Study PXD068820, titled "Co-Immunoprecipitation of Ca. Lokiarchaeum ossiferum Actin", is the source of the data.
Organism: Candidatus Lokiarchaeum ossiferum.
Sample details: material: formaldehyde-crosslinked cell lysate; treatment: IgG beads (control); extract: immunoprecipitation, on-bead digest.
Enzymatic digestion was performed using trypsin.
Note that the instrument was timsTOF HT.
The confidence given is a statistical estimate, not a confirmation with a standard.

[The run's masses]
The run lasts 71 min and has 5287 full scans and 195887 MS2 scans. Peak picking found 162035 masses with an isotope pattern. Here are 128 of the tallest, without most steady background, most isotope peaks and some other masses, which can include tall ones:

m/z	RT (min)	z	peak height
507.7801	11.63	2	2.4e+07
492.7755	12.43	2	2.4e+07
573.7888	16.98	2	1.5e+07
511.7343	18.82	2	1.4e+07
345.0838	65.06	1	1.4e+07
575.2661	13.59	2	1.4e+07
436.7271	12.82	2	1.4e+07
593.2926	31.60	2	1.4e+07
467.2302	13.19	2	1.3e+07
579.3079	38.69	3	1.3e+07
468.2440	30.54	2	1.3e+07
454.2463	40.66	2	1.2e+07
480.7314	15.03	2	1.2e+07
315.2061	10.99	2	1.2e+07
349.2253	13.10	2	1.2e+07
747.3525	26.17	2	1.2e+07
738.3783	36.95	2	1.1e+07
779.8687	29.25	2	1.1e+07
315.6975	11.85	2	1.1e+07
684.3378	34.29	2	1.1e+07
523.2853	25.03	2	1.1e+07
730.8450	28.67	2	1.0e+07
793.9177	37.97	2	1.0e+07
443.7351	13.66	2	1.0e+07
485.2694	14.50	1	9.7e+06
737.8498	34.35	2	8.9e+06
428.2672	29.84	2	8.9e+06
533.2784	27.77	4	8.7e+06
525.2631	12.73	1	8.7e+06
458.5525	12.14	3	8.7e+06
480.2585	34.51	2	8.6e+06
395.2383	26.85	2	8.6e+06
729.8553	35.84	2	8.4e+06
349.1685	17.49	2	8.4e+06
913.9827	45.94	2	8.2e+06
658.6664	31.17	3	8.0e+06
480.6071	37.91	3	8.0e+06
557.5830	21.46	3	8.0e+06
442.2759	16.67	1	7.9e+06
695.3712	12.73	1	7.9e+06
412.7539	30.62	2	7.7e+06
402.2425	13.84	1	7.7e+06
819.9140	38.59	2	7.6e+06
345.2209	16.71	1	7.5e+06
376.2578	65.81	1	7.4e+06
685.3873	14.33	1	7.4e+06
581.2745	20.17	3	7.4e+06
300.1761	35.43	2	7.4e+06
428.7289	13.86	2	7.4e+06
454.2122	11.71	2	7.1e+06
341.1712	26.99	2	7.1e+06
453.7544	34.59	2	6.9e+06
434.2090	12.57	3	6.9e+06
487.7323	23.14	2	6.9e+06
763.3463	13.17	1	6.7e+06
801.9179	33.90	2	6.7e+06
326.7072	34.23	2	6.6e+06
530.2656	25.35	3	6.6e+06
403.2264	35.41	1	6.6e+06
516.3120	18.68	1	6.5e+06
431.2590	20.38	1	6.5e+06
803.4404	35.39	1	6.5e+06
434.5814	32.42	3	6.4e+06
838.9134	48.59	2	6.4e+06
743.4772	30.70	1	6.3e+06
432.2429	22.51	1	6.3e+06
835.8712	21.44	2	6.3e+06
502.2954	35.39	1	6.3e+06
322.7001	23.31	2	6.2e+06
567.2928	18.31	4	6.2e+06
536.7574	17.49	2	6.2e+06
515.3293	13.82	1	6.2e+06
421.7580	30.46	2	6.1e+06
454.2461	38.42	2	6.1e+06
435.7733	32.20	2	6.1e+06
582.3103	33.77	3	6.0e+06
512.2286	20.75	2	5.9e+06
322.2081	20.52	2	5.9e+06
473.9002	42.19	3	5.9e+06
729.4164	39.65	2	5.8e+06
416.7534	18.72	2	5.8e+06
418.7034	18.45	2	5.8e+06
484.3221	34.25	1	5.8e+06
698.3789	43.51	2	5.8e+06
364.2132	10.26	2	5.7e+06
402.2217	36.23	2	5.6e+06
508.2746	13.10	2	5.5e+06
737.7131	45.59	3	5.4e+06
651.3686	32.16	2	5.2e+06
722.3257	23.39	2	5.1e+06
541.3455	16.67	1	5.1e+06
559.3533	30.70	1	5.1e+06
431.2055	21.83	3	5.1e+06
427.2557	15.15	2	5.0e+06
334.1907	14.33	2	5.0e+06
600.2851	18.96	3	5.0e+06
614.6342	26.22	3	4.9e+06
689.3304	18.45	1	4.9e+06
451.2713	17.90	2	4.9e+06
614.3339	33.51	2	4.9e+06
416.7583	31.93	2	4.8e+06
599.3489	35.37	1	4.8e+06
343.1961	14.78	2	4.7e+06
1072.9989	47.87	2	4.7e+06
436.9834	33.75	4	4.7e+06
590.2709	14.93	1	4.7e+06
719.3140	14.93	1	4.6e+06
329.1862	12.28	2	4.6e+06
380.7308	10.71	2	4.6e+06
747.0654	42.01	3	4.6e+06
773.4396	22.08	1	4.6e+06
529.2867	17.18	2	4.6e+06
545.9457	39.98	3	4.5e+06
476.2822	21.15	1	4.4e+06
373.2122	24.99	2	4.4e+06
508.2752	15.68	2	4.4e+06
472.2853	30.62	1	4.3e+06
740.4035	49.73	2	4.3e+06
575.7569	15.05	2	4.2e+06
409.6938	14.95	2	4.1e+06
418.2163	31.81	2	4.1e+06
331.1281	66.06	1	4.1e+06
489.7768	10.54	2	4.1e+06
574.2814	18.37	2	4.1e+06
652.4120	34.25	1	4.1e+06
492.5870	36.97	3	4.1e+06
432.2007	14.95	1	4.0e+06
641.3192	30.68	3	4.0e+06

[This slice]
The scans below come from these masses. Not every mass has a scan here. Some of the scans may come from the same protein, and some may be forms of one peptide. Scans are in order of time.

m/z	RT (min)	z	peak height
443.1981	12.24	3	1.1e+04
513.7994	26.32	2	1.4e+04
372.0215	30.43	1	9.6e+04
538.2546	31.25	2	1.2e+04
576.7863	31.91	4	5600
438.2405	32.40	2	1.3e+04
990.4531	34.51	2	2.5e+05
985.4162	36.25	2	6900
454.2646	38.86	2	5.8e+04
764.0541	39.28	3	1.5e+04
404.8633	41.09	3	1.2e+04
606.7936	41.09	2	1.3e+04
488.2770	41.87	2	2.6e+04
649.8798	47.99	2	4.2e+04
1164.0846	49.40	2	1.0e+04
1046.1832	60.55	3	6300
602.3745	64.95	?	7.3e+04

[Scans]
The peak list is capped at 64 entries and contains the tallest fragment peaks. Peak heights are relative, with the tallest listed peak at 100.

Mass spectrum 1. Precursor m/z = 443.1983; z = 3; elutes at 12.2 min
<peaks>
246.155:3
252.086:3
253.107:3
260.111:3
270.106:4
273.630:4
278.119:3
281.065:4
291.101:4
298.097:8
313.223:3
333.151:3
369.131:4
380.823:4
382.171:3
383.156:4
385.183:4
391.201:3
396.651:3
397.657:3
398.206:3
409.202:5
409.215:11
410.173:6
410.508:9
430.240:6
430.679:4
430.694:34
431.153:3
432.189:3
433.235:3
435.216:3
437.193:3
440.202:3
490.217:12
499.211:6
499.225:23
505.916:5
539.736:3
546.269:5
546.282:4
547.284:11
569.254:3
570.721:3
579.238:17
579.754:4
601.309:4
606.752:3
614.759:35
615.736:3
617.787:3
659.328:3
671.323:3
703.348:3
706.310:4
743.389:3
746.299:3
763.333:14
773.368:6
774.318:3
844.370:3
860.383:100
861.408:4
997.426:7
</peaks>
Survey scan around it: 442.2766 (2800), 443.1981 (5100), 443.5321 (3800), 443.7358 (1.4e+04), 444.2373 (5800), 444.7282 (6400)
Possible peptides:
  VAC(cam)HPGC(cam)HYAR 99%
Peaks accounted for: y7 at 860.383; y10^2 at 614.759; y7^2 at 430.694; y8^2 at 499.225; y9^2 at 579.238; y6 at 763.333; y3 at 409.215; int(C(cam)H) at 298.097; y8 at 997.426; y10^3 at 410.173; int(AC(cam)H) at 369.131; y5 at 706.310; y4 at 546.282; precursor-H2O^3 at 437.193; y2 at 246.155; y6^2 at 382.171; y6-NH3 at 746.299; y8^3 at 333.151; y9-NH3^2 at 570.721

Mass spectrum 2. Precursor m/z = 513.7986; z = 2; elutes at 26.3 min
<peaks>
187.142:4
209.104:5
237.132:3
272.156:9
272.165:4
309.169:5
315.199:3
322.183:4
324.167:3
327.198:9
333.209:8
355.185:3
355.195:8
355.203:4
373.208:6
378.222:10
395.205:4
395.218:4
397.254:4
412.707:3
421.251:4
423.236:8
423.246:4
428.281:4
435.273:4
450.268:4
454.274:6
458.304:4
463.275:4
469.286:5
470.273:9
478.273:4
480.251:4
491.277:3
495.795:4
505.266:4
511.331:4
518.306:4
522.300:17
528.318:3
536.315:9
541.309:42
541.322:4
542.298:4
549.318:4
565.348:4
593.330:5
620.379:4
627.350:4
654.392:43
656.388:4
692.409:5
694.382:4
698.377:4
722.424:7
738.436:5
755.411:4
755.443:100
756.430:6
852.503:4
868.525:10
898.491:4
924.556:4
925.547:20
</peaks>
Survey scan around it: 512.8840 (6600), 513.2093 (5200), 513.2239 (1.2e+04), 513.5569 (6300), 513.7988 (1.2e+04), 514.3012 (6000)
Possible peptides:
  TGLTIAHVSK 99%
Peaks accounted for: y7 at 755.443; y6 at 654.392; y5 at 541.309; y9 at 925.547; y7^2 at 378.222; y8 at 868.525; y4 at 470.273; b4-H2O at 355.195; int(TIAH) at 423.236; y3 at 333.209; y9-H2O^2 at 454.274; b4 at 373.208; int(AH) at 209.104; y9^2 at 463.275; int(AHVS) at 395.205; b7 at 694.382; b3 at 272.165; int(HV) at 237.132; int(HVS) at 324.167; y3-H2O at 315.199

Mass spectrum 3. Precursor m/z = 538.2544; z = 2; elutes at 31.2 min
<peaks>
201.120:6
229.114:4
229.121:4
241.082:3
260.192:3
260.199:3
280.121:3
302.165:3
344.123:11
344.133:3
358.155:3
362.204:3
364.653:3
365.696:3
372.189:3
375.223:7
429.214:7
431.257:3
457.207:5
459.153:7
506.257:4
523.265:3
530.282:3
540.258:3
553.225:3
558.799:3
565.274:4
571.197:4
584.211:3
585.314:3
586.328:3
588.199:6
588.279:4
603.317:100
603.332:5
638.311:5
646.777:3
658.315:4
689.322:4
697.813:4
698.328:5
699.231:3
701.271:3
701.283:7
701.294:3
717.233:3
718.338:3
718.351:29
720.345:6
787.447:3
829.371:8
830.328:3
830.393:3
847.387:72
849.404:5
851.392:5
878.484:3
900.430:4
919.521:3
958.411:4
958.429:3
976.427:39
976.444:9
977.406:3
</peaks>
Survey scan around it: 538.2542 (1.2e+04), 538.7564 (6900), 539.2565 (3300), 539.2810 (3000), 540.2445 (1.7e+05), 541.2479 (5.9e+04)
Possible peptides:
  VEEDPMDLK 99%
Peaks accounted for: y5 at 603.317; y7 at 847.387; y8 at 976.427; y7-H2O at 829.371; int(DPMD) at 459.153; b6 at 701.283; y3 at 375.223; a2 at 201.120; y4 at 506.257; b2 at 229.121; y8-H2O at 958.411; y5-H2O at 585.314; b3 at 358.155; y5^2 at 302.165; y6 at 718.338; y2 at 260.199

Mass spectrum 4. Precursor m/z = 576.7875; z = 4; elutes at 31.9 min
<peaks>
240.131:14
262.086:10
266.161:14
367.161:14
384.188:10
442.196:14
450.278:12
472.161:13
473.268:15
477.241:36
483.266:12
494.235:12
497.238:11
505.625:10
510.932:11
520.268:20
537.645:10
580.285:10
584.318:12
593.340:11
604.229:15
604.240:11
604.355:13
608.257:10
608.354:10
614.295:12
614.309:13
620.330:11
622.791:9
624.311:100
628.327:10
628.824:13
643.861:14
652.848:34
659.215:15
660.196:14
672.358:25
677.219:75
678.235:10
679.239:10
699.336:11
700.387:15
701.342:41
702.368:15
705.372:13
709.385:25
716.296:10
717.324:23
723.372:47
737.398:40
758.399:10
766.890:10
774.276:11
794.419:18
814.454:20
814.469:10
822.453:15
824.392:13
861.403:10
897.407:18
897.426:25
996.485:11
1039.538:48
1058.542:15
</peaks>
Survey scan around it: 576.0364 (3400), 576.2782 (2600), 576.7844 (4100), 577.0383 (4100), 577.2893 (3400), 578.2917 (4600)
Possible peptides:
  C(cam)ETDGNPLIHKPGALSMAHAGK 90%
Peaks accounted for: b6 at 677.219; y11 at 1039.538; y7 at 701.342; y13^2 at 652.848; y20^3 at 672.358; y14^2 at 709.385; y16^2 at 814.454; y11^2 at 520.268; y14-H2O^2 at 700.387; y14^3 at 473.268; b6-H2O at 659.215; b6-NH3 at 660.196; y6 at 614.309; y12^2 at 584.318; y5 at 483.266; b7 at 774.276; a2 at 262.086

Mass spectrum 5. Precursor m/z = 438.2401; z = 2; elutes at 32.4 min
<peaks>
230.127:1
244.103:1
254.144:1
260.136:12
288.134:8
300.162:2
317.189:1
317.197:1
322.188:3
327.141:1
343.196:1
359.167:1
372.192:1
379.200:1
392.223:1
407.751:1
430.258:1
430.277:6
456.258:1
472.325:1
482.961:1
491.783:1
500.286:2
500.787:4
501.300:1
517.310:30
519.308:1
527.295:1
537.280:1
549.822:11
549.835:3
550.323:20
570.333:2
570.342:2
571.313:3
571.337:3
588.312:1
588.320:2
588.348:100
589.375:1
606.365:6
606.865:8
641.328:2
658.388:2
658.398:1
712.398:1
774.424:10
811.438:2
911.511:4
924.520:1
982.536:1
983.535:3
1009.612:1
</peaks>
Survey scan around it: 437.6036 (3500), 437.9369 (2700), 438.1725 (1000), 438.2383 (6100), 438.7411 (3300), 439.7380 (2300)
Possible peptides:
  TWASLAAR 99%
Peaks accounted for: y6 at 588.348; y5 at 517.310; a2 at 260.136; y7 at 774.424; b2 at 288.134; y4 at 430.277; y6-NH3 at 571.313; y3-NH3 at 300.162; y5-NH3 at 500.286; y6-H2O at 570.333; b3 at 359.167; y3 at 317.189; int(ASLA) at 343.196; y7-NH3^2 at 379.200

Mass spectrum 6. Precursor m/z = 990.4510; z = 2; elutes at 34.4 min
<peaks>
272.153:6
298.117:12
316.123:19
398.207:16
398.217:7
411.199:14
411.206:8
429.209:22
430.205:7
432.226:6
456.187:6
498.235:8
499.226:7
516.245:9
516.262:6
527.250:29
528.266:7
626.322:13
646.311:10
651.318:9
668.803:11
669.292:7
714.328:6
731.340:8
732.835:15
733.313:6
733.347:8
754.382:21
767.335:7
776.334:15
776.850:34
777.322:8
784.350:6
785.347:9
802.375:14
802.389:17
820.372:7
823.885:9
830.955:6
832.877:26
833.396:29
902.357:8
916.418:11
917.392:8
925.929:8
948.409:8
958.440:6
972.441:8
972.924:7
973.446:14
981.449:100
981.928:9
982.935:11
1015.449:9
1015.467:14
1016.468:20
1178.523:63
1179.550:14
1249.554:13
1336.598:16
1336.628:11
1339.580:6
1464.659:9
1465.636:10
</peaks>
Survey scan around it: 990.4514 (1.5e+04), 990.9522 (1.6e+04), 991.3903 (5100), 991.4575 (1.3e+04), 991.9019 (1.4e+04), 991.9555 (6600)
Possible peptides: no reliable match

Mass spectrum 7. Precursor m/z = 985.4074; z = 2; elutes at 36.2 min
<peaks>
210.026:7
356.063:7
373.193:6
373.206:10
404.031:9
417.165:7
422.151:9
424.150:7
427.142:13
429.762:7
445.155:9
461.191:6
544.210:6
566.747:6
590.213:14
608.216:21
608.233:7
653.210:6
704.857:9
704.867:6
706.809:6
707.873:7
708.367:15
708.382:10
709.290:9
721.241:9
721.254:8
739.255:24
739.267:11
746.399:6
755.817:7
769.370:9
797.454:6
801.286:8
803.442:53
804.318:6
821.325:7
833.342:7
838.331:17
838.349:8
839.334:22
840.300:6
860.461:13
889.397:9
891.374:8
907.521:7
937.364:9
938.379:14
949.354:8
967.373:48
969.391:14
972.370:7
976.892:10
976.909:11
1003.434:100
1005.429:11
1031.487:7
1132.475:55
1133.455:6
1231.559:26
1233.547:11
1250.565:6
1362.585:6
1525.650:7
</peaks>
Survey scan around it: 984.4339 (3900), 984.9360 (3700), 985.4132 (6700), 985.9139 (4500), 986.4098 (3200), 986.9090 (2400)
Possible peptides:
  EGEEYMVEPNMQC(cam)PEK 90%
Peaks accounted for: y8 at 1003.434; y9 at 1132.475; b8 at 967.373; y10 at 1231.559; b6 at 739.255; b5 at 608.216; b7 at 838.331; b5-H2O at 590.213; b4-H2O at 427.142; y3 at 373.206; precursor-NH3^2 at 976.892; b4 at 445.155; b6-H2O at 721.254; b8-H2O at 949.354; y12 at 1525.650; int(EYM) at 424.150; a4 at 417.165; y11 at 1362.585; y9^2 at 566.747

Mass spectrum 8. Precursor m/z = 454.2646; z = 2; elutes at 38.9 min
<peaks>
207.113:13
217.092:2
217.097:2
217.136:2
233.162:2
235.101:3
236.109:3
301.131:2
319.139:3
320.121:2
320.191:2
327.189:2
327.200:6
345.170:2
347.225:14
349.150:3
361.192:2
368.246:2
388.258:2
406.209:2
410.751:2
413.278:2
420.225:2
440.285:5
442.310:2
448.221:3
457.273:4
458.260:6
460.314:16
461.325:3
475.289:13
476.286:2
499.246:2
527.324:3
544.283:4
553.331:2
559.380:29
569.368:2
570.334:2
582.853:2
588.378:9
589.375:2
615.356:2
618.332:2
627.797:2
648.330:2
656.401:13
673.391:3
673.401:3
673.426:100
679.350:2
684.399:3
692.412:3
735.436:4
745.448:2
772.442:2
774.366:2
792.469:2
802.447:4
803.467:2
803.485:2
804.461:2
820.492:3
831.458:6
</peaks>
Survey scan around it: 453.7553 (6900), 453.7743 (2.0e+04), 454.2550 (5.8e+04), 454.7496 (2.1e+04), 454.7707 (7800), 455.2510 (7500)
Possible peptides:
  SFNVILSK 99%
Peaks accounted for: y6 at 673.426; y5 at 559.380; y4 at 460.314; y3 at 347.225; a2 at 207.113; y6-NH3 at 656.401; int(NVI) at 327.200; int(NVIL) at 440.285; b5-NH3 at 544.283; b4 at 448.221; y7 at 820.492; b3 at 349.150; y7^2 at 410.751; int(VILS) at 413.278; y7-NH3 at 803.467; y4-H2O at 442.310; b2-H2O at 217.097; a4 at 420.225

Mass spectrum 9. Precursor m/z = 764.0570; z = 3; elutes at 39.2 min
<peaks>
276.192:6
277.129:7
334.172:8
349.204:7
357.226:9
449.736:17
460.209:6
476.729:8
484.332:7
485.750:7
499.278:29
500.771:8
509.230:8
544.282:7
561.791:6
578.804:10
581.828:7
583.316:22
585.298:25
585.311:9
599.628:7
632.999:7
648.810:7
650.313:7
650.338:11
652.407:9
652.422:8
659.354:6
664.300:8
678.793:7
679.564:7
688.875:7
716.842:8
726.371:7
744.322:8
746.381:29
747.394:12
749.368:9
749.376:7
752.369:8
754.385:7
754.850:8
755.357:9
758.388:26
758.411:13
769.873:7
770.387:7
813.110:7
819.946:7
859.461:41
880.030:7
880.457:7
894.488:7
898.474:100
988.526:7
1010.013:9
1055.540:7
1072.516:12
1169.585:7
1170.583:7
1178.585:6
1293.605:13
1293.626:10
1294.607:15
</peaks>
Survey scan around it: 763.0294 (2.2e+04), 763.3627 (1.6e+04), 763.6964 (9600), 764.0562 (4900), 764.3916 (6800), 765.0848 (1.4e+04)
Possible peptides:
  RVTPEYIFDGDVPTRPNGEK 99%
Peaks accounted for: y8 at 898.474; b7 at 859.461; b6 at 746.381; y9^2 at 499.278; precursor-NH3^3 at 758.388; y11^2 at 585.298; b5 at 583.316; y8^2 at 449.736; b11+i at 1294.607; b11 at 1293.605; b19^2 at 1072.516; b3 at 357.226; y11+i at 1170.583; y5 at 544.282; y11 at 1169.585; y8-H2O at 880.457; b8-H2O at 988.526; int(PEYIF) at 650.313; b10 at 1178.585

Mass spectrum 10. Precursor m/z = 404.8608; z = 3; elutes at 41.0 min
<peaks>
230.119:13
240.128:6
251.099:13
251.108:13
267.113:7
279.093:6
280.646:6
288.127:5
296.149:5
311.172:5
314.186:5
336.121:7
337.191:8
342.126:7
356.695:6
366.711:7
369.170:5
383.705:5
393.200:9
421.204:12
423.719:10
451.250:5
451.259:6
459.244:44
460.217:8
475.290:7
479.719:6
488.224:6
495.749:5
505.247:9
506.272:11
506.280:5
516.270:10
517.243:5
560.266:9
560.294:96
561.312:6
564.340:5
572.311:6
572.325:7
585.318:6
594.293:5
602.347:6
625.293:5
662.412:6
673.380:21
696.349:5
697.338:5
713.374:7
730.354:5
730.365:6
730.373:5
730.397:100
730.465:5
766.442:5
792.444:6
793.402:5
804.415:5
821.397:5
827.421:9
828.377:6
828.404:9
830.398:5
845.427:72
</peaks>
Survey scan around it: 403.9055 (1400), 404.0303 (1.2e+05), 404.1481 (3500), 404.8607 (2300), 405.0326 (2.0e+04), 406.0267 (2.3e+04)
Possible peptides:
  GFYDGLTFHR 98%
Peaks accounted for: y6 at 730.397; y4 at 560.294; y7 at 845.427; y3 at 459.244; y5 at 673.380; y7-NH3 at 828.404; y7-H2O at 827.421; y5^2 at 337.191; y6-NH3 at 713.374; int(YDG) at 336.121; y6-H2O^2 at 356.695; y4^2 at 280.646; y8-H2O^2 at 495.749

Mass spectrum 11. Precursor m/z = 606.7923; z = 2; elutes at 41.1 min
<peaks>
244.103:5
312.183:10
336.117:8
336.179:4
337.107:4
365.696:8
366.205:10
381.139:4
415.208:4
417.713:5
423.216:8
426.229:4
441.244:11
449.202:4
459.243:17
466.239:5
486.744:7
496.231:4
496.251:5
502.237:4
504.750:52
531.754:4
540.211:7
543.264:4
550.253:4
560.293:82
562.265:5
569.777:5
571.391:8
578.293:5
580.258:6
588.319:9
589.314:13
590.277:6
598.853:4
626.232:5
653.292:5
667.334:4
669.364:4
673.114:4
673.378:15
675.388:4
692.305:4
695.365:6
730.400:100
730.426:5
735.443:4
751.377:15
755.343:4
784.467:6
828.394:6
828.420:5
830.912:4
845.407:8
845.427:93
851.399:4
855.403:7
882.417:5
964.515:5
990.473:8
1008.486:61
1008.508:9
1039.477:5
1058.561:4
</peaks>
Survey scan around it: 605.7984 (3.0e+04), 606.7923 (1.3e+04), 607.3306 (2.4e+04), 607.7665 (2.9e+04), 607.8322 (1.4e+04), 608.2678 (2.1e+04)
Same neutral mass as scan 10, at another charge and at about the same time. The peaks in common include scan 10's y3, y4, y5, y6 and y7.
Possible peptides:
  GFYDGLTFHR 99%
Peaks accounted for: y6 at 730.400; y7 at 845.427; y4 at 560.293; y8 at 1008.486; y8^2 at 504.750; y3 at 459.243; y5 at 673.378; y2 at 312.183; y7^2 at 423.216; int(YDG) at 336.117; y6^2 at 365.696; y8-H2O at 990.473; b5 at 540.211; y7-NH3 at 828.394; y9-NH3^2 at 569.777; b6 at 653.292; y9^2 at 578.293; y4-NH3 at 543.264; int(YDGL) at 449.202; y8-NH3^2 at 496.231

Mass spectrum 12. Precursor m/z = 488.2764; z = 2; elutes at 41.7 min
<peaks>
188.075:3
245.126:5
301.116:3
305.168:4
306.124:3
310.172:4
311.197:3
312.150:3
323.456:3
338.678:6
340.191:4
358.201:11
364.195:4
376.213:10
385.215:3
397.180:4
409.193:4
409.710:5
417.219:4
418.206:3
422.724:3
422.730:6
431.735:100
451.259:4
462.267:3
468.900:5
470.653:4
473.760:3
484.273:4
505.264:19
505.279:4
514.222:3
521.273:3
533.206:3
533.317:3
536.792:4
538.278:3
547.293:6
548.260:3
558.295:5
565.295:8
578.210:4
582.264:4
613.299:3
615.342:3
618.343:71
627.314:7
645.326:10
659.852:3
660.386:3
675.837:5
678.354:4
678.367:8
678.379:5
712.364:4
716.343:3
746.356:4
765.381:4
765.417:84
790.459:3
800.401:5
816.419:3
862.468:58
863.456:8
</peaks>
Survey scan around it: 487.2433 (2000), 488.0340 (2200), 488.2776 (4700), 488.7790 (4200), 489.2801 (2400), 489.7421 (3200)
Possible peptides:
  LPFLEASAK 99%
Peaks accounted for: y8^2 at 431.735; y7 at 765.417; y6 at 618.343; y8 at 862.468; y5 at 505.264; int(PFLEAS) at 645.326; y4 at 376.213; y8-H2O^2 at 422.730; int(PFLEA) at 558.295

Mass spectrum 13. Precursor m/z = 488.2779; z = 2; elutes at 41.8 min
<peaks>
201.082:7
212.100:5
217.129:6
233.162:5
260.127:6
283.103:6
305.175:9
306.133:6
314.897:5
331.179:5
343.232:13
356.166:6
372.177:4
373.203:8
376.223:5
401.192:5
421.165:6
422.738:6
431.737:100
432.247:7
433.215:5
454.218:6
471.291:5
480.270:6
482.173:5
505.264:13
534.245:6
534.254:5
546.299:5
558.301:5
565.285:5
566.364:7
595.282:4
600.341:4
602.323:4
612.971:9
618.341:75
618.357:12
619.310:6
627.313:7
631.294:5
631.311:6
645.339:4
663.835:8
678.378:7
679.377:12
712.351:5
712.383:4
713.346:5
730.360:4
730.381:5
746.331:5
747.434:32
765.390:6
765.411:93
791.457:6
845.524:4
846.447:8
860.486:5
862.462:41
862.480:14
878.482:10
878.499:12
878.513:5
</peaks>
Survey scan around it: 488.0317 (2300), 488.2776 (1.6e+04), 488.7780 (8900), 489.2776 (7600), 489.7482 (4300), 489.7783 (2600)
Same precursor as scan 12 and at about the same time. Recurring here: scan 12's y4, y5, y6, y7, y8 and y8^2.
Possible peptides:
  LPFLEASAK 99%
Peaks accounted for: y8^2 at 431.737; y7 at 765.411; y6 at 618.341; y8 at 862.462; y5 at 505.264; y8-H2O^2 at 422.738; b4 at 471.291; y4 at 376.223; b5 at 600.341

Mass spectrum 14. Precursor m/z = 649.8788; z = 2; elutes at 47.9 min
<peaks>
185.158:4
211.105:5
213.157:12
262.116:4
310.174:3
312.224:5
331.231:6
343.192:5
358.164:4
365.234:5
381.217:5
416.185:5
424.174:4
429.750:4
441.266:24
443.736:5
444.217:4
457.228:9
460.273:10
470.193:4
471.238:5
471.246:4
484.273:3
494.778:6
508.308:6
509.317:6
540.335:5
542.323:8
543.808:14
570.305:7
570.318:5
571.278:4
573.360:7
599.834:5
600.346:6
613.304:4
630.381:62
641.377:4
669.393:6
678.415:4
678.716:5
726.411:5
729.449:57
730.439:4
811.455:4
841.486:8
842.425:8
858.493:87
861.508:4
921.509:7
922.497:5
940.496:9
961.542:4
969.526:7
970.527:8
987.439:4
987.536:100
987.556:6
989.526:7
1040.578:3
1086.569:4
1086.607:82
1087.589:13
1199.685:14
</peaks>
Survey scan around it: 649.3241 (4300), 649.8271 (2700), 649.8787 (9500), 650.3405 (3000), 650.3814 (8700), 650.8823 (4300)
Possible peptides:
  VLVEEVGLEAIK 99%
Peaks accounted for: y9 at 987.536; y8 at 858.493; y10 at 1086.607; y6 at 630.381; y7 at 729.449; b4 at 441.266; y10^2 at 543.808; y11 at 1199.685; b2 at 213.157; y4 at 460.273; int(VEEV) at 457.228; y9-NH3 at 970.527; y5 at 573.360; y9-H2O at 969.526; y11^2 at 600.346; b6 at 669.393; y3 at 331.231; b7 at 726.411; y7^2 at 365.234; b5 at 570.318; b3 at 312.224; int(LVEE) at 471.246; y8^2 at 429.750; precursor-NH3^2 at 641.377

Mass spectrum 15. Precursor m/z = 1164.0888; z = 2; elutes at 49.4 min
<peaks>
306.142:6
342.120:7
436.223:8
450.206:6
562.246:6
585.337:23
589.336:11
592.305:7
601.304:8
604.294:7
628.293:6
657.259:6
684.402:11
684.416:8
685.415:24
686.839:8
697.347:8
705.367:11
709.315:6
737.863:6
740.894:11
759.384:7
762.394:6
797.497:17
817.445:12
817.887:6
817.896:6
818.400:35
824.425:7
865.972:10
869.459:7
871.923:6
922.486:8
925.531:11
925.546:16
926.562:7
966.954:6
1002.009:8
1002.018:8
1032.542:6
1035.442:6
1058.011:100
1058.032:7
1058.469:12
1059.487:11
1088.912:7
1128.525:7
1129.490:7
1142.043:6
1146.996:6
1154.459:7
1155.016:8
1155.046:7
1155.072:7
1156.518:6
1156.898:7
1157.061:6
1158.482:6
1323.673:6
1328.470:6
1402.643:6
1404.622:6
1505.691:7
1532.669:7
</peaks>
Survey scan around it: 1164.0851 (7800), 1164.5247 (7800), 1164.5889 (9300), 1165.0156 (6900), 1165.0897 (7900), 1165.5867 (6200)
Possible peptides:
  VIPQFVIQGGC(cam)PNGTGTGGPGWK 90%
Peaks accounted for: y21^2 at 1058.011; b5 at 585.337; b7 at 797.497; b8 at 925.546; b6 at 684.402; y6 at 601.304; y8 at 759.384; y12 at 1128.525; precursor-H2O^2 at 1155.072; y15 at 1402.643; y18^2 at 871.923

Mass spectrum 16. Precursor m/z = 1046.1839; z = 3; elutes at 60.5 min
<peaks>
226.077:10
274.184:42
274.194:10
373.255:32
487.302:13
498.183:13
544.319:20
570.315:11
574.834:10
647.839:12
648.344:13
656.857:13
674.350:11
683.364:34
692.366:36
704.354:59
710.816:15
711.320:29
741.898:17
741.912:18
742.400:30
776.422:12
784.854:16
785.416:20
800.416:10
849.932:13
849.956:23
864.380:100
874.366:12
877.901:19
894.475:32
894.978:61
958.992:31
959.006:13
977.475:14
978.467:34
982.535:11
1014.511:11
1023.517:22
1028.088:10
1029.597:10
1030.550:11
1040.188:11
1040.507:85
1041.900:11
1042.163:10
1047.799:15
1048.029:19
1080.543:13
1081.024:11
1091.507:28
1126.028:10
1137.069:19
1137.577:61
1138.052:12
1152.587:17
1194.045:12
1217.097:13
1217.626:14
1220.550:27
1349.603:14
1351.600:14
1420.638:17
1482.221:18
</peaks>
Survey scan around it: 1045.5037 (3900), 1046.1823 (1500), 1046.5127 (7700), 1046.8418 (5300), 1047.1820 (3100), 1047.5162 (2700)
Possible peptides:
  YLHQLVEVTGATAVSFAEENLC(cam)C(cam)GNVVR 99%
Peaks accounted for: y7 at 864.380; precursor-NH3^3 at 1040.507; b17^2+i at 894.978; y6 at 704.354; y2 at 274.184; b13^2 at 692.366; b13-H2O^2 at 683.364; b17^2 at 894.475; y3 at 373.255; b18^2 at 958.992; b14^2+i at 742.400; y9 at 1091.507; y10 at 1220.550; b16-H2O^2 at 849.956; b19^2 at 1023.517; y5 at 544.319; b15^2 at 785.416; b21^2 at 1137.069; b14^2 at 741.898; y12 at 1420.638; y12^2 at 710.816; y11 at 1349.603; y8 at 977.475; b22^2 at 1217.097; b20^2 at 1080.543; y4 at 487.302; b12^2 at 656.857; b12-NH3^2 at 648.344; b12-H2O^2 at 647.839; b15-H2O^2 at 776.422; precursor-H2O^3 at 1040.188; b8 at 982.535; b19-H2O^2 at 1014.511

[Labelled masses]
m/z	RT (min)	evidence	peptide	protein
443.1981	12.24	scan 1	VAC(cam)HPGC(cam)HYAR	H(2):CoB-CoM heterodisulfide,ferredoxin reductase subunit B (A0ABY6HPB2)
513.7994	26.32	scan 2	TGLTIAHVSK	Roadblock/LAMTOR2 domain-containing protein (A0ABY6HXW6)
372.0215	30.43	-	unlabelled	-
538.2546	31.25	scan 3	VEEDPMDLK	H(2):CoB-CoM heterodisulfide,ferredoxin reductase subunit B (A0ABY6HPB2)
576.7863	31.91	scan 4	C(cam)ETDGNPLIHKPGALSMAHAGK	peptidylprolyl isomerase (A0ABY6HTA6)
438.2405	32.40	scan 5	TWASLAAR	H(2):CoB-CoM heterodisulfide,ferredoxin reductase subunit B (A0ABY6HPB2)
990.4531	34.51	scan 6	unlabelled	-
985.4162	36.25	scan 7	EGEEYMVEPNMQC(cam)PEK	TIGR04076 family protein (A0ABY6HTM7)
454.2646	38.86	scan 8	SFNVILSK	Roadblock/LAMTOR2 domain-containing protein (A0ABY6HXW6)
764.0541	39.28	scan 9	RVTPEYIFDGDVPTRPNGEK	TIGR04076 family protein (A0ABY6HTM7)
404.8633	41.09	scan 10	GFYDGLTFHR	peptidylprolyl isomerase (A0ABY6HTA6)
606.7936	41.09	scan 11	GFYDGLTFHR	peptidylprolyl isomerase (A0ABY6HTA6)
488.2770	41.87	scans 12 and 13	LPFLEASAK	H(2):CoB-CoM heterodisulfide,ferredoxin reductase subunit B (A0ABY6HPB2)
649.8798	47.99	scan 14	VLVEEVGLEAIK	H(2):CoB-CoM heterodisulfide,ferredoxin reductase subunit B (A0ABY6HPB2)
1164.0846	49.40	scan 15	VIPQFVIQGGC(cam)PNGTGTGGPGWK	peptidylprolyl isomerase (A0ABY6HTA6)
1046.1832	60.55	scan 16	YLHQLVEVTGATAVSFAEENLC(cam)C(cam)GNVVR	H(2):CoB-CoM heterodisulfide,ferredoxin reductase subunit B (A0ABY6HPB2)
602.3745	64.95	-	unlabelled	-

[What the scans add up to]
- Scans 1, 3, 5, 12, 13, 14 and 16: 6 peptides of H(2):CoB-CoM heterodisulfide,ferredoxin reductase subunit B (NEF87_001640, A0ABY6HPB2). These scans cover residues 16-24, 55-62, 125-136, 148-158 and 165-201 of its 295 residues.
- Scans 2 and 8: 2 peptides of Roadblock/LAMTOR2 domain-containing protein (NEF87_004545, A0ABY6HXW6). These scans cover residues 7-14 and 31-40 of its 150 residues.
- Scans 4, 10, 11 and 15: 3 peptides of peptidylprolyl isomerase (NEF87_002066, A0ABY6HTA6). These scans cover residues 38-70 and 73-94 of its 146 residues.
- Scans 7 and 9: 2 peptides of TIGR04076 family protein (NEF87_003156, A0ABY6HTM7). These scans cover residues 13-32 and 41-56 of its 107 residues.